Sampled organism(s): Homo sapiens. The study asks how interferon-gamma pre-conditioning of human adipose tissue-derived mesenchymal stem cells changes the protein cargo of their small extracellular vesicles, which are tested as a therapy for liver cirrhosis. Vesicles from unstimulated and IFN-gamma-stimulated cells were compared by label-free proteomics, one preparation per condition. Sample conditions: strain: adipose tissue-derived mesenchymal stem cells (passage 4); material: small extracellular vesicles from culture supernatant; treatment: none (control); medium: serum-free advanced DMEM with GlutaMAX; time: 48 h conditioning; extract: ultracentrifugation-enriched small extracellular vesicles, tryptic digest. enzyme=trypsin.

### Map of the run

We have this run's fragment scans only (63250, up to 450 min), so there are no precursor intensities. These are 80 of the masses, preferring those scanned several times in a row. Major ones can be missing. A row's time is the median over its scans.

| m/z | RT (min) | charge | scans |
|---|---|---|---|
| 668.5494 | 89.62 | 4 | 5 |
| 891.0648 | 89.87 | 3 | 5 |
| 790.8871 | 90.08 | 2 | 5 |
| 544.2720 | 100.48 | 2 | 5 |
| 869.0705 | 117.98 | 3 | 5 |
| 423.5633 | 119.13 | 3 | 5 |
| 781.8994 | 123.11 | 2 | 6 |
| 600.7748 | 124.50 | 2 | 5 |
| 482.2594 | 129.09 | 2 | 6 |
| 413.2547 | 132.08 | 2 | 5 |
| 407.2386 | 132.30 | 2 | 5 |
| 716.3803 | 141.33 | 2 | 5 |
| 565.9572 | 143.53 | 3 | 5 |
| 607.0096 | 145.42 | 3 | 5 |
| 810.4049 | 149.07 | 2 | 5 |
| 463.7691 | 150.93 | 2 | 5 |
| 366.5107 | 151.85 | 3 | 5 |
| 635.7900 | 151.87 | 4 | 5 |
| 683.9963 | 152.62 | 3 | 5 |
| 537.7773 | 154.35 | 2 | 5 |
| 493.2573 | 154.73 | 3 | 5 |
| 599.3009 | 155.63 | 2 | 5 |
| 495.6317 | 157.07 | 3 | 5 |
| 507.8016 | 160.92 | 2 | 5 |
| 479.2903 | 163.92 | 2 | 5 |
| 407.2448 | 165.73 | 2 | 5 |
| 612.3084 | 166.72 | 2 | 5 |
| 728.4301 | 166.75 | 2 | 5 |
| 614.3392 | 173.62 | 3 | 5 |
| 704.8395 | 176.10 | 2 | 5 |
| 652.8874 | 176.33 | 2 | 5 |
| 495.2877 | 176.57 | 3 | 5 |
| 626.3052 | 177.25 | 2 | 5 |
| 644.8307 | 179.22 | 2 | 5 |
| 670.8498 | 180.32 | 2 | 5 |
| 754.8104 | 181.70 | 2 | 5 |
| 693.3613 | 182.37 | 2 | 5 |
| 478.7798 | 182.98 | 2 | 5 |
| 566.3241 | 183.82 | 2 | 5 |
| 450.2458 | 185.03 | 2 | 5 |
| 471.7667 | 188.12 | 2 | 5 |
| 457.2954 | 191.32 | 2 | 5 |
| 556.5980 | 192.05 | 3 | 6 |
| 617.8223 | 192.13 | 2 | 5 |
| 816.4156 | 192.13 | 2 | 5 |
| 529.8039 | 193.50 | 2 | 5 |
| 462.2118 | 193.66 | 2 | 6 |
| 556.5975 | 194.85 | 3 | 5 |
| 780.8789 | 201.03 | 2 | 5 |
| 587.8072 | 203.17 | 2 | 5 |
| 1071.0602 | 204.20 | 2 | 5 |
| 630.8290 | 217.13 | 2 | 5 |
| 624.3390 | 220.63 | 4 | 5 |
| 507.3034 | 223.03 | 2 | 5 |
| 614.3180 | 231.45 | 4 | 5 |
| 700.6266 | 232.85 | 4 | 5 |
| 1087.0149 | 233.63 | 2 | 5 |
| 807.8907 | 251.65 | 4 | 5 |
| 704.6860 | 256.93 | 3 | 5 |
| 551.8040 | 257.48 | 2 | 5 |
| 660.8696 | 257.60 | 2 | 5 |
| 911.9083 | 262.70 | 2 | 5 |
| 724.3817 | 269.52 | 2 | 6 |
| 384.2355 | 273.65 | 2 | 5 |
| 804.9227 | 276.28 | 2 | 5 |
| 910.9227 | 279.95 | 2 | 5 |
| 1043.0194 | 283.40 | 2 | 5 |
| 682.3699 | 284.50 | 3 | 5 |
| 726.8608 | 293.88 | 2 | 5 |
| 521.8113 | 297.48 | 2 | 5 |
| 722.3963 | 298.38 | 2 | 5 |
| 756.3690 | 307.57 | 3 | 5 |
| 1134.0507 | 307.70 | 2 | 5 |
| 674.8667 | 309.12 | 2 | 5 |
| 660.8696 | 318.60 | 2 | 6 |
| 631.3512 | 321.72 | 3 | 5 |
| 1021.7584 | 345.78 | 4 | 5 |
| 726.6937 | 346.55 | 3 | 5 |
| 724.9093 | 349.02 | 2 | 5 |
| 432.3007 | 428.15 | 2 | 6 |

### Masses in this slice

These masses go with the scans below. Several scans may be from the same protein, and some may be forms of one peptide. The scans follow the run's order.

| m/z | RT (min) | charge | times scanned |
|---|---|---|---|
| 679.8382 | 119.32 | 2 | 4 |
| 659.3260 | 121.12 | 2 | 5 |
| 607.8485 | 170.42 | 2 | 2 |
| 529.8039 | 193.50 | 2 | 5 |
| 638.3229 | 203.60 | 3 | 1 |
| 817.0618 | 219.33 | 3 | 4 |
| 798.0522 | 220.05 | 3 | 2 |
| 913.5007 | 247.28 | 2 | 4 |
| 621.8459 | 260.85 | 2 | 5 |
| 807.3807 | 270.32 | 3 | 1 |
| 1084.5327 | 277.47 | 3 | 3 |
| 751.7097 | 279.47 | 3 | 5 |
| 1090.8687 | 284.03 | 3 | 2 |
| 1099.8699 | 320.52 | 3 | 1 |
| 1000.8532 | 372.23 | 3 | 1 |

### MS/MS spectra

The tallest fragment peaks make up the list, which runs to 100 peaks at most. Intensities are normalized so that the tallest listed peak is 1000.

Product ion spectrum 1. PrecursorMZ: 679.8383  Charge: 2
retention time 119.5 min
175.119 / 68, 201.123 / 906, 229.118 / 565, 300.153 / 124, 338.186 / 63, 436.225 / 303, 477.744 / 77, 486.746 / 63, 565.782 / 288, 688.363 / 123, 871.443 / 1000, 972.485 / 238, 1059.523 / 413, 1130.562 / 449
Assignment: DIASTPH(cam)ELYR (0.40); else DIASTPHE(cam)LYR (0.35)
Protein: Collagen alpha-2(VI) chain (COL6A2, P12110), if the peptide is right
Ion assignments for the leading candidate: y1 at 175.119; y2 at 338.186; y6 at 871.443; y6 2+ at 436.225; y7 at 972.485; y7 2+ at 486.746; y8 at 1059.523; y9 at 1130.562; y9 2+ at 565.782; b2 at 229.118; b3 at 300.153; y7-H2O 2+ at 477.744; a2 at 201.123

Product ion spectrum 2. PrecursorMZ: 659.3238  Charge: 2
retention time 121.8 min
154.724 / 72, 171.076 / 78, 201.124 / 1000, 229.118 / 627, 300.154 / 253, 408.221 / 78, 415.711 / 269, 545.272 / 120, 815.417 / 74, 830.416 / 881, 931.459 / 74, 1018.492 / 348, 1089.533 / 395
Assignment: DIASTP(ox)HELYR (0.30); else DIASTPH(ox)ELYR (0.10)
Protein: Collagen alpha-2(VI) chain (COL6A2, P12110), if the peptide is right
Ion assignments for the leading candidate: y6 at 830.416; y6 2+ at 415.711; y7 at 931.459; y8 at 1018.492; y9 at 1089.533; y9 2+ at 545.272; b2 at 229.118; b3 at 300.154; a2 at 201.124

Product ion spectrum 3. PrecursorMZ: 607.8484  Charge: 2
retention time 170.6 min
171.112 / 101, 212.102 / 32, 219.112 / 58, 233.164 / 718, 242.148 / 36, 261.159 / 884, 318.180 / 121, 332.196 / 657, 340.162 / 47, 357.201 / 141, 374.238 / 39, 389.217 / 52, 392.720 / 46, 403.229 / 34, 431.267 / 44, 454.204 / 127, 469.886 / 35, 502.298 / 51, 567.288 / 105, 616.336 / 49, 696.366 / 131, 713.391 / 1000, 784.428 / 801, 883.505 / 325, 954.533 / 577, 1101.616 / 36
Assignment: LFAVAPNQNLK (0.99)
Protein: Collagen alpha-2(VI) chain (COL6A2, P12110)
Ion assignments: y3 at 374.238; y5 at 616.336; y6 2+ at 357.201; y7 at 784.428; y7 2+ at 392.720; y8 at 883.505; y9 at 954.533; y10 at 1101.616; b2 at 261.159; b3 at 332.196; b4 at 431.267; b5 at 502.298; b7 at 713.391; b7-NH3 at 696.366; a2 at 233.164; int AV at 171.112; int PN at 212.102; int FA at 219.112; int AVA at 242.148; int FAV at 318.180; int PNQ at 340.162; int FAVA at 389.217; int PNQN at 454.204; int PNQNL at 567.288

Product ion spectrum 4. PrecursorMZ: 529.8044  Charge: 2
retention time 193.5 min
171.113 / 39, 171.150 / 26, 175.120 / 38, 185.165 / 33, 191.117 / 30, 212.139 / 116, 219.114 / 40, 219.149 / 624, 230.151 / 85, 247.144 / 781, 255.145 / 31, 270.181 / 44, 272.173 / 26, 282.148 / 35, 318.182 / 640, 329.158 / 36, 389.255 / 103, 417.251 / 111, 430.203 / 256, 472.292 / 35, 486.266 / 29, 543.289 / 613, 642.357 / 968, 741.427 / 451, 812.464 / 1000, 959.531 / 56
Assignment: VFAVVITD(-h2o)GR (0.75); else VFAVVIT(-h2o)DGR (0.10)
Protein: Collagen alpha-2(VI) chain (COL6A2, P12110)
Ion assignments for the leading candidate: y1 at 175.120; y3 at 329.158; y4 at 430.203; y5 at 543.289; y6 at 642.357; y7 at 741.427; y8 at 812.464; y9 at 959.531; b2 at 247.144; b3 at 318.182; b4 at 417.251; a2 at 219.149; a4 at 389.255; int AV at 171.113; int FA-CO at 191.117; int FA at 219.114; int AVV at 270.181

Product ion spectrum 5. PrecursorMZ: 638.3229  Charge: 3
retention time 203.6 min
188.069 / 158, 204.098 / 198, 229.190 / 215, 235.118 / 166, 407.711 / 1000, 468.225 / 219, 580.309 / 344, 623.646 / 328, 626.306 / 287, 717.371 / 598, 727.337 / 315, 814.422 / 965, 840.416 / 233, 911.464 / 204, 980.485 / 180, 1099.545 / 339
Assignment: (fo)-EQGLRDIASTPHELYR (0.30)
Protein: Collagen alpha-2(VI) chain (COL6A2, P12110), if the peptide is right
Ion assignments: y4 at 580.309; y5 at 717.371; y6 at 814.422; y6 2+ at 407.711; b6 at 727.337; b7 at 840.416; b8 at 911.464; b10 at 1099.545; b9-H2O at 980.485; int PH at 235.118

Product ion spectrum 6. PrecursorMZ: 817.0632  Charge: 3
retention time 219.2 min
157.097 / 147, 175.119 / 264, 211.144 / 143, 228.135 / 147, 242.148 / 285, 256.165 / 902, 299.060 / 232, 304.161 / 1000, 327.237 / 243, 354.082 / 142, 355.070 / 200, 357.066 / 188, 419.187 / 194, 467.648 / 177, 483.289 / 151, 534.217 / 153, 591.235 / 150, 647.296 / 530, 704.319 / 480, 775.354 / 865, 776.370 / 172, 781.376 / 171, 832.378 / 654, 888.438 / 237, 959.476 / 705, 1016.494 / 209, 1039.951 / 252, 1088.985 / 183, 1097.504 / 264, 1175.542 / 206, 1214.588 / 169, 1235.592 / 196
Assignment: VGVVQYSH(cam)EGTFEAIQLDDER (0.35); else VGVVQYSHE(cam)GTFEAIQLDDER (0.35)
Protein: Collagen alpha-2(VI) chain (COL6A2, P12110), if the peptide is right
Ion assignments for the leading candidate: y1 at 175.119; y2 at 304.161; y3 at 419.187; y4 at 534.217; y5 at 647.296; y6 at 775.354; y7 at 888.438; y8 at 959.476; y10 at 1235.592; y18 2+ at 1097.504; y20 2+ at 1175.542; b2 at 157.097; b3 at 256.165; b5 at 483.289; b11 at 1214.588; b14 2+ at 781.376; y18-NH3 2+ at 1088.985; int VQ at 228.135; int IQ at 242.148

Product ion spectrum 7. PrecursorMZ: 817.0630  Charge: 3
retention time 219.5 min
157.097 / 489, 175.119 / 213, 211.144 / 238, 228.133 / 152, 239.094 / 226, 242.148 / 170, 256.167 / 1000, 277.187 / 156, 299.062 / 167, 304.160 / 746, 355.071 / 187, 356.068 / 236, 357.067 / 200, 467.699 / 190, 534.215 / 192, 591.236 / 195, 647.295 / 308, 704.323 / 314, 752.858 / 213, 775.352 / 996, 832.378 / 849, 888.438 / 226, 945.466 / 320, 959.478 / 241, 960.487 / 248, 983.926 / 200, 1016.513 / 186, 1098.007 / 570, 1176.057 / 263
Assignment: VGVVQYSHEGTFEAIQLD(cam)DER (0.35); else VGVVQYSHEGTFEAIQLDD(cam)ER (0.35)
Protein: Collagen alpha-2(VI) chain (COL6A2, P12110), if the peptide is right
Ion assignments for the leading candidate: y1 at 175.119; y2 at 304.160; y4 at 591.236; y5 at 704.323; y6 at 832.378; y7 at 945.466; y8 at 1016.513; y16 2+ at 983.926; b2 at 157.097; b3 at 256.167; b14 2+ at 752.858; int VQ at 228.133; int IQ at 242.148

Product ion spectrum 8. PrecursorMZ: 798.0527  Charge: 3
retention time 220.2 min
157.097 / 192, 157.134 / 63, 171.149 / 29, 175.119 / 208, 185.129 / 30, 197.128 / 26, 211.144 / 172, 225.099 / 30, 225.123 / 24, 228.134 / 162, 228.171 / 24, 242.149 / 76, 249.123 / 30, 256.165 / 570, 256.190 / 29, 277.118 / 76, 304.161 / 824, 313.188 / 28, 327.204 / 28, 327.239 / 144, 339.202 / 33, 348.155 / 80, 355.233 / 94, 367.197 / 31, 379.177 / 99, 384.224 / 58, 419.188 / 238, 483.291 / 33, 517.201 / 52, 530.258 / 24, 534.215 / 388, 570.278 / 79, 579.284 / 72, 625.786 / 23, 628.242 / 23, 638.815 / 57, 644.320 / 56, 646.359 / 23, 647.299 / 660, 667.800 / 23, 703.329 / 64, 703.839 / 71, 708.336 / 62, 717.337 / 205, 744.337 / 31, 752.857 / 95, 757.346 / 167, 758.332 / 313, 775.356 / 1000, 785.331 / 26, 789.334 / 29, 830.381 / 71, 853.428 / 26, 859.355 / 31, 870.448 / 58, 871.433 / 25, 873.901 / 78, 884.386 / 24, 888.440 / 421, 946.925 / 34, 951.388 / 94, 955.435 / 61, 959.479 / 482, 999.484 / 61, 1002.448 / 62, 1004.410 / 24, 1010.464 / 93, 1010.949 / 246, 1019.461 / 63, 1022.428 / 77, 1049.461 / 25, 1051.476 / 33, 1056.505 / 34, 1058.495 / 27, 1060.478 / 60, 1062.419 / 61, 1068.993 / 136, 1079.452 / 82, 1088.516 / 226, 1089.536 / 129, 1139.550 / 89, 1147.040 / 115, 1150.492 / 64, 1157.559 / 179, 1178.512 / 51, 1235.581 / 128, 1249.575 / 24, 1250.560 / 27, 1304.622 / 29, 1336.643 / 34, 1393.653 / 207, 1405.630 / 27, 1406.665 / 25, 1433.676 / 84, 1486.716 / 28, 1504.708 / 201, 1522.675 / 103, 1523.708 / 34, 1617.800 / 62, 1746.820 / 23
Assignment: VGVVQYSHEGTFEAIQLDDER (0.99)
Protein: Collagen alpha-2(VI) chain (COL6A2, P12110)
Ion assignments: y1 at 175.119; y2 at 304.161; y3 at 419.188; y4 at 534.215; y5 at 647.299; y6 at 775.356; y7 at 888.440; y8 at 959.479; y9 at 1088.516; y10 at 1235.581; y11 at 1336.643; y12 at 1393.653; y14 2+ at 830.381; y15 2+ at 873.901; y16 2+ at 955.435; y17 2+ at 1019.461; y18 2+ at 1068.993; y20 2+ at 1147.040; b2 at 157.097; b3 at 256.165; b4 at 355.233; b5 at 483.291; b6 at 646.359; b8 at 870.448; b9 at 999.484; b10 at 1056.505; b11 at 1157.559; b11 2+ at 579.284; b12 at 1304.622; b13 at 1433.676; b13 2+ at 717.337; b14 at 1504.708; b14 2+ at 752.857; b15 at 1617.800; y6-H2O at 757.346; y6-NH3 at 758.332; y6-H2O 2+ at 379.177; y16-NH3 2+ at 946.925; y17-H2O 2+ at 1010.464; y17-NH3 2+ at 1010.949; y18-NH3 2+ at 1060.478; b8-NH3 at 853.428; b11-H2O at 1139.550; b11-H2O 2+ at 570.278; b13-H2O 2+ at 708.336; b14-NH3 2+ at 744.337; a3 at 228.171; a4 at 327.239; int AI-CO at 157.134; int AI at 185.129; int SH at 225.099; int VQ at 228.134; int IQ at 242.149; int TF at 249.123; int FE at 277.118; int AIQ at 313.188; int VVQ at 327.204; int FEA at 348.155; int GVVQ at 384.224; int YSHE at 517.201

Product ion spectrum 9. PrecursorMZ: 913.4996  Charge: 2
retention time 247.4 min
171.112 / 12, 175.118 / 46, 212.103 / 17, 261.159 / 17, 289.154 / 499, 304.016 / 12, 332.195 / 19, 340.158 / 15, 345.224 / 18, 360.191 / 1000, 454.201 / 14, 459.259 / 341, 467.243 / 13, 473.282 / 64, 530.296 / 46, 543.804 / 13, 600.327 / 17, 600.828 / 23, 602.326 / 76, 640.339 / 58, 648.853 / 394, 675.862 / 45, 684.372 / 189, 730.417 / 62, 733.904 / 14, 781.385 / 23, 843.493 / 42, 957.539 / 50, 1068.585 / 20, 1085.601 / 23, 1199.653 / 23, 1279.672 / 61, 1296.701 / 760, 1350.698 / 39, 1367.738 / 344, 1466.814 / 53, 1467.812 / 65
Assignment: (fo)-LFAVAPNQNLKEQGLR (0.90)
Protein: Collagen alpha-2(VI) chain (COL6A2, P12110)
Ion assignments: y1 at 175.118; y3 at 345.224; y4 at 473.282; y5 at 602.326; y6 at 730.417; y7 at 843.493; y8 at 957.539; y9 at 1085.601; y10 at 1199.653; y10 2+ at 600.327; y11 at 1296.701; y11 2+ at 648.853; y12 at 1367.738; y12 2+ at 684.372; y13 at 1466.814; y13 2+ at 733.904; b2 at 289.154; b3 at 360.191; b4 at 459.259; b5 at 530.296; y9-NH3 at 1068.585; y11-NH3 at 1279.672; y11-NH3 2+ at 640.339; y12-NH3 at 1350.698; y12-NH3 2+ at 675.862; a2 at 261.159; a3 at 332.195; int AV at 171.112; int PN at 212.103; int PNQ at 340.158; int PNQN at 454.201; y10 2+ iso1 at 600.828; y13 iso1 at 1467.812

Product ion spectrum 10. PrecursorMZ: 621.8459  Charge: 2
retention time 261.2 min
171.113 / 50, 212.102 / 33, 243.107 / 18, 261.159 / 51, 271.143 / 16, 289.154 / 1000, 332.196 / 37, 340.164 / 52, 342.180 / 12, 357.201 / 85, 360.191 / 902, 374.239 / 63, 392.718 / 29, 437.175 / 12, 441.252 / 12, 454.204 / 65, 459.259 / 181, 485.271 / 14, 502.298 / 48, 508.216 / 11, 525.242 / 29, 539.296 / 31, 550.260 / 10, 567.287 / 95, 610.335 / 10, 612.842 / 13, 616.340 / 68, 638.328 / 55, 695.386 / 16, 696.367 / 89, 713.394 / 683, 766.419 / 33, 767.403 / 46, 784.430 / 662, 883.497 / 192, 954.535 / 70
Relative to scan 3, the neutral mass is about 28.00 Da heavier. The peaks in common include that scan's y3, y5, y6 2+, y7, y7 2+, y8 and y9. Shifted by that mass: scan 3's b2 to 289.154, b3 to 360.191, b4 to 459.259.
Assignment: (fo)-LFAVAPNQNLK (0.90)
Protein: Collagen alpha-2(VI) chain (COL6A2, P12110)
Ion assignments: y3 at 374.239; y4 at 502.298; y5 at 616.340; y6 at 713.394; y6 2+ at 357.201; y7 at 784.430; y7 2+ at 392.718; y8 at 883.497; y9 at 954.535; b2 at 289.154; b3 at 360.191; b4 at 459.259; y4-NH3 at 485.271; y6-NH3 at 696.367; y7-NH3 at 767.403; b2-H2O at 271.143; b3-H2O at 342.180; b4-H2O at 441.252; a2 at 261.159; a3 at 332.196; precursor-H2O 2+ at 612.842; int AV at 171.113; int PN at 212.102; int NQ at 243.107; int PNQ at 340.164; int PNQN at 454.204; int PNQNL at 567.287

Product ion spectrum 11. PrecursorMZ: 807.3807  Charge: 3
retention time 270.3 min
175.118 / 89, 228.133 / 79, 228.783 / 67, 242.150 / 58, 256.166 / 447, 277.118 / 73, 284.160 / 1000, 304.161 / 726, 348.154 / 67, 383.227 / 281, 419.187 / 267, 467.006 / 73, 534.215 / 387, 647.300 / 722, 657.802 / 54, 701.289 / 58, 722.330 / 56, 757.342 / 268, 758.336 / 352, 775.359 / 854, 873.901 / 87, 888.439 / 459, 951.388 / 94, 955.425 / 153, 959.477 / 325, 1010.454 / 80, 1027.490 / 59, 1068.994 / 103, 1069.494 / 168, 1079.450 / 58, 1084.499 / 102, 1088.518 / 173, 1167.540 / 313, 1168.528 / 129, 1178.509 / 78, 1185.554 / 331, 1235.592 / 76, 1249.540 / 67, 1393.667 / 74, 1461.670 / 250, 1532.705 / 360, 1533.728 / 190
Relative to scan 8, this peptide measures about 27.98 Da heavier. Shared peaks include that scan's y7, y8, y9, y10, y12, y15 2+, y16 2+ and y18 2+. Shifted by that mass: that scan's b4 to 383.227, b9 to 1027.490, b10 to 1084.499, b11 to 1185.554, b13 to 1461.670.
Assignment: (fo)-VGVVQYSHEGTFEAIQLDDER (0.85)
Protein: Collagen alpha-2(VI) chain (COL6A2, P12110)
Ion assignments: y1 at 175.118; y2 at 304.161; y3 at 419.187; y4 at 534.215; y5 at 647.300; y6 at 775.359; y7 at 888.439; y8 at 959.477; y9 at 1088.518; y10 at 1235.592; y12 at 1393.667; y15 2+ at 873.901; y16 2+ at 955.425; y18 2+ at 1068.994; b3 at 284.160; b4 at 383.227; b9 at 1027.490; b10 at 1084.499; b11 at 1185.554; b13 at 1461.670; b14 at 1532.705; y6-H2O at 757.342; y6-NH3 at 758.336; b9-NH3 at 1010.454; b11-H2O at 1167.540; b11-NH3 at 1168.528; b12-H2O 2+ at 657.802; b13-H2O 2+ at 722.330; a3 at 256.166; int VQ at 228.133; int IQ at 242.150; int FE at 277.118; int FEA at 348.154; y18 2+ iso1 at 1069.494

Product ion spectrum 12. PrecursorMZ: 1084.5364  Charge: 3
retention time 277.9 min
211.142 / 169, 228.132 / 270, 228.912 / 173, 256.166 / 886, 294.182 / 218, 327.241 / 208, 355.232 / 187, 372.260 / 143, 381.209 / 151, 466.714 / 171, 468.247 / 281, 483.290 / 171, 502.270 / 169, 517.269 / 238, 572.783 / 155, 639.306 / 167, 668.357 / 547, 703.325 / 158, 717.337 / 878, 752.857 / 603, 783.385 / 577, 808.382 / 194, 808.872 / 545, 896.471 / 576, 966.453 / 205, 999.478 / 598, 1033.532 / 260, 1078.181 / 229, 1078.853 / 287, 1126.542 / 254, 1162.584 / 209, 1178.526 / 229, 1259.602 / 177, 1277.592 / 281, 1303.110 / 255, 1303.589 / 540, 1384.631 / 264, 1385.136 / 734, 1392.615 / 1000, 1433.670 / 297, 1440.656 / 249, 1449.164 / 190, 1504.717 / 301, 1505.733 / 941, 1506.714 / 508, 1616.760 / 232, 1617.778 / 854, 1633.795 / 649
Assignment: VGVVQYSHEGTFEAIQLD(-h2o)DERIDSLSSFK (0.30); else VGVVQYSHEGTFEAIQLDD(-h2o)ERIDSLSSFK (0.30); else VGVVQYSHEGTFEAIQLDDERID(-h2o)SLSSFK (0.15); else VGVVQYSHEGTFEAIQLDDE(-h2o)RIDSLSSFK (0.10)
Protein: Collagen alpha-2(VI) chain (COL6A2, P12110)
Ion assignments for the leading candidate: y2 at 294.182; y3 at 381.209; y4 at 468.247; y6 at 668.357; y7 at 783.385; y8 at 896.471; y13 at 1506.714; y24 2+ at 1385.136; y25 2+ at 1449.164; b3 at 256.166; b4 at 355.232; b5 at 483.290; b9 at 999.478; b13 at 1433.670; b13 2+ at 717.337; b14 at 1504.717; b14 2+ at 752.857; b15 at 1617.778; y14-H2O at 1616.760; y25-NH3 2+ at 1440.656; a4 at 327.241; precursor-NH3 3+ at 1078.853; int VQ at 228.132

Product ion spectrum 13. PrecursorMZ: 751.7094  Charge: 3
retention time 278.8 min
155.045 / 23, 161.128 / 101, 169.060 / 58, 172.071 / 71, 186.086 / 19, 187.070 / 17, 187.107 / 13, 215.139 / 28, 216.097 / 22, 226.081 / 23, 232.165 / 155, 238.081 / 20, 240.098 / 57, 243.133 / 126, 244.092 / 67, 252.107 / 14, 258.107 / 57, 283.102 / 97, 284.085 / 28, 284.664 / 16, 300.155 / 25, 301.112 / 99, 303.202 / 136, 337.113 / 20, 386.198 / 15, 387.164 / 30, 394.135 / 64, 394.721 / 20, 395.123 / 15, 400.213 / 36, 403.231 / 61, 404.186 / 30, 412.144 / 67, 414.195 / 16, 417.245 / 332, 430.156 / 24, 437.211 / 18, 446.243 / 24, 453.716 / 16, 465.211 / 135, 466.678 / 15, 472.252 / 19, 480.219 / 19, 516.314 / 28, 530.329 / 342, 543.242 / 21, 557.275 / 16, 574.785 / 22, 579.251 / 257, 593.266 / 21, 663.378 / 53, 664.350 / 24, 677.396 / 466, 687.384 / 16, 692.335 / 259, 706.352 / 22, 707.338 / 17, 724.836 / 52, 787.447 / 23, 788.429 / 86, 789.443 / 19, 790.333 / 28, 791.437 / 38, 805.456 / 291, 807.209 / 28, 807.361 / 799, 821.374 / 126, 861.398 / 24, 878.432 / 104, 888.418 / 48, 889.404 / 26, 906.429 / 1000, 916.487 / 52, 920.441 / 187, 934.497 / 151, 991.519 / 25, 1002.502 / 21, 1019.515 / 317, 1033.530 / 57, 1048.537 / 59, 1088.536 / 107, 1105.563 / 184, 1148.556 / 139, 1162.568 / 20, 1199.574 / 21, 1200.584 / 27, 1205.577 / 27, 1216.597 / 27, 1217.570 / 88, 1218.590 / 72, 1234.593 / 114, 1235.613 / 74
Assignment: (fo)-LGEHNIEVLEGNEQFINAAK (0.75)
Protein: Serine protease 1 (PRSS1, P07477) (or a close relative), if the peptide is right
Ion assignments: y4 at 403.231; y5 at 516.314; y6 at 663.378; y7 at 791.437; b4 at 465.211; b5 at 579.251; b6 at 692.335; b7 at 821.374; b8 at 920.441; b9 at 1033.530; b10 at 1162.568; y4-NH3 at 386.198; y18-NH3 2+ at 1019.515; a3 at 300.155; a4 at 437.211

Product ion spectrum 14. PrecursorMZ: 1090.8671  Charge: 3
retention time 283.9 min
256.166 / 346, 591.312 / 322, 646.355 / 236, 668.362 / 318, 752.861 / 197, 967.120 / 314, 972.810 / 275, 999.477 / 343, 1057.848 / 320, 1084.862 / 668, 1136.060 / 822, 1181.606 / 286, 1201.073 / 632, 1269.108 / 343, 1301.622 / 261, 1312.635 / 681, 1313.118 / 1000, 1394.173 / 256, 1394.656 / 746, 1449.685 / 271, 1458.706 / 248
Assignment: VGVVQYSHEGTFEAIQLDDERIDSLSSFK picked at isotope +1 (0.85)
Protein: Collagen alpha-2(VI) chain (COL6A2, P12110)
Ion assignments: y6 at 668.362; y10 at 1181.606; y10 2+ at 591.312; y20 2+ at 1136.060; y22 2+ at 1269.108; y23 2+ at 1312.635; y24 2+ at 1394.173; b3 at 256.166; b6 at 646.355; b9 at 999.477; b14 2+ at 752.861; b23 2+ at 1301.622; y12-NH3 at 1394.656; y25-NH3 2+ at 1449.685; precursor-NH3 3+ at 1084.862

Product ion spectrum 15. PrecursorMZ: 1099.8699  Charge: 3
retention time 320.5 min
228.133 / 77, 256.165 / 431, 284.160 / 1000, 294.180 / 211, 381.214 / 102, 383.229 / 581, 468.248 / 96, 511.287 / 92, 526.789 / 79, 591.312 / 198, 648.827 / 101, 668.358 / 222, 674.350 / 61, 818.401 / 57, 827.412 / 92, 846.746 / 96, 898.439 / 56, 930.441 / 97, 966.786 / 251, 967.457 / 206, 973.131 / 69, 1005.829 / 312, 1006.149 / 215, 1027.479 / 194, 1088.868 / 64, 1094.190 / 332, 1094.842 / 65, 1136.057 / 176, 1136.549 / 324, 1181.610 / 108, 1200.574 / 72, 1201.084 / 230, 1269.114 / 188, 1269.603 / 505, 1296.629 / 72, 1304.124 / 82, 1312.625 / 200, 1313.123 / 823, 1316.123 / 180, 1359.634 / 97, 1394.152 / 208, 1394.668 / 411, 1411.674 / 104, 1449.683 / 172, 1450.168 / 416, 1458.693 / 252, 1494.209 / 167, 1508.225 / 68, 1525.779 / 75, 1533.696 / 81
Relative to scan 11, this peptide measures about 877.47 Da heavier. Shared peaks include that scan's b3, b4 and b9. Moved by the same mass, divided by the ion's charge: that scan's y2 to 1181.610 (y10 here), y3 to 1296.629 (y11 here), y4 to 1411.674 (y12 here), y15 2+ to 1312.625 (y23 2+ here), y16 2+ to 1394.152 (y24 2+ here).
Assignment: (fo)-VGVVQYSHEGTFEAIQLDDERIDSLSSFK (0.90)
Protein: Collagen alpha-2(VI) chain (COL6A2, P12110)
Ion assignments: y2 at 294.180; y3 at 381.214; y4 at 468.248; y6 at 668.358; y9 2+ at 526.789; y10 at 1181.610; y10 2+ at 591.312; y11 at 1296.629; y11 2+ at 648.827; y12 at 1411.674; y20 2+ at 1136.057; y21 2+ at 1200.574; y22 2+ at 1269.114; y23 2+ at 1312.625; y24 2+ at 1394.152; b3 at 284.160; b4 at 383.229; b5 at 511.287; b6 at 674.350; b8 at 898.439; b9 at 1027.479; y14-NH3 2+ at 818.401; y23-NH3 2+ at 1304.124; y25-NH3 2+ at 1449.683; b26-H2O 2+ at 1450.168; b27-NH3 2+ at 1494.209; a3 at 256.165; precursor-NH3 3+ at 1094.190; int VQ at 228.133; y20 2+ iso1 at 1136.549

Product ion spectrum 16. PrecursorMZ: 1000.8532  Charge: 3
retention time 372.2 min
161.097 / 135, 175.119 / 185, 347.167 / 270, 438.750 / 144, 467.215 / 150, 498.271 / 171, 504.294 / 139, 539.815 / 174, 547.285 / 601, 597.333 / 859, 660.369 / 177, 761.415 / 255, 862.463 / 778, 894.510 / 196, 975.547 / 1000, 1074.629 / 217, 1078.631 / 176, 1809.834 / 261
Assignment: (fo)-KQNVVPTVLALGSDVDM(ox)DVLTTLSLGDR (0.85)
Protein: Collagen alpha-2(VI) chain (COL6A2, P12110)
Ion assignments: y1 at 175.119; y3 at 347.167; y5 at 547.285; y6 at 660.369; y7 at 761.415; y8 at 862.463; y9 at 975.547; y10 at 1074.629; y17 at 1809.834; b4 at 498.271; b5 at 597.333; b8 at 894.510; b9 2+ at 504.294; b10 at 1078.631; b10 2+ at 539.815; b8-H2O 2+ at 438.750

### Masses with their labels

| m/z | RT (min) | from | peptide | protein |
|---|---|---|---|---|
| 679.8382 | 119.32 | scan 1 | DIASTPH(cam)ELYR (only a guess) | COL6A2, if the peptide is right |
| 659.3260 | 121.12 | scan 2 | DIASTP(ox)HELYR (only a guess) | COL6A2, if the peptide is right |
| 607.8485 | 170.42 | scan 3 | LFAVAPNQNLK | COL6A2 |
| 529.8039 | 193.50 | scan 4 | VFAVVITD(-h2o)GR (site uncertain) | COL6A2 |
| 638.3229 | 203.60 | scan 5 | (fo)-EQGLRDIASTPHELYR (only a guess) | COL6A2, if the peptide is right |
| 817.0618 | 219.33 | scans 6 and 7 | VGVVQYSH(cam)EGTFEAIQLDDER (only a guess) | COL6A2, if the peptide is right |
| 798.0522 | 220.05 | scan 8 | VGVVQYSHEGTFEAIQLDDER | COL6A2 |
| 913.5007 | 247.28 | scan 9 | (fo)-LFAVAPNQNLKEQGLR | COL6A2 |
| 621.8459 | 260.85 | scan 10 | (fo)-LFAVAPNQNLK | COL6A2 |
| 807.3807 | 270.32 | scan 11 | (fo)-VGVVQYSHEGTFEAIQLDDER | COL6A2 |
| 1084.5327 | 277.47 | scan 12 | VGVVQYSHEGTFEAIQLD(-h2o)DERIDSLSSFK (site uncertain) | COL6A2 |
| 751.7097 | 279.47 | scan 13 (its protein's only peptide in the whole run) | (fo)-LGEHNIEVLEGNEQFINAAK (uncertain) | PRSS1 (or a close relative), if the peptide is right (rests on one peptide) |
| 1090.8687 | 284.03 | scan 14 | VGVVQYSHEGTFEAIQLDDERIDSLSSFK picked at isotope +1 | COL6A2 |
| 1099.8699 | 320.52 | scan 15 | (fo)-VGVVQYSHEGTFEAIQLDDERIDSLSSFK | COL6A2 |
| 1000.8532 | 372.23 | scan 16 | (fo)-KQNVVPTVLALGSDVDM(ox)DVLTTLSLGDR | COL6A2 |

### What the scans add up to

- Scans 3, 4, 8, 9, 10, 11, 12, 14, 15 and 16: 6 peptides of Collagen alpha-2(VI) chain (COL6A2, P12110). These scans cover residues 187-202, 660-688, 725-734 and 966-993 of its 1019 residues. Scans 1, 2, 5, 6 and 7 may belong here too.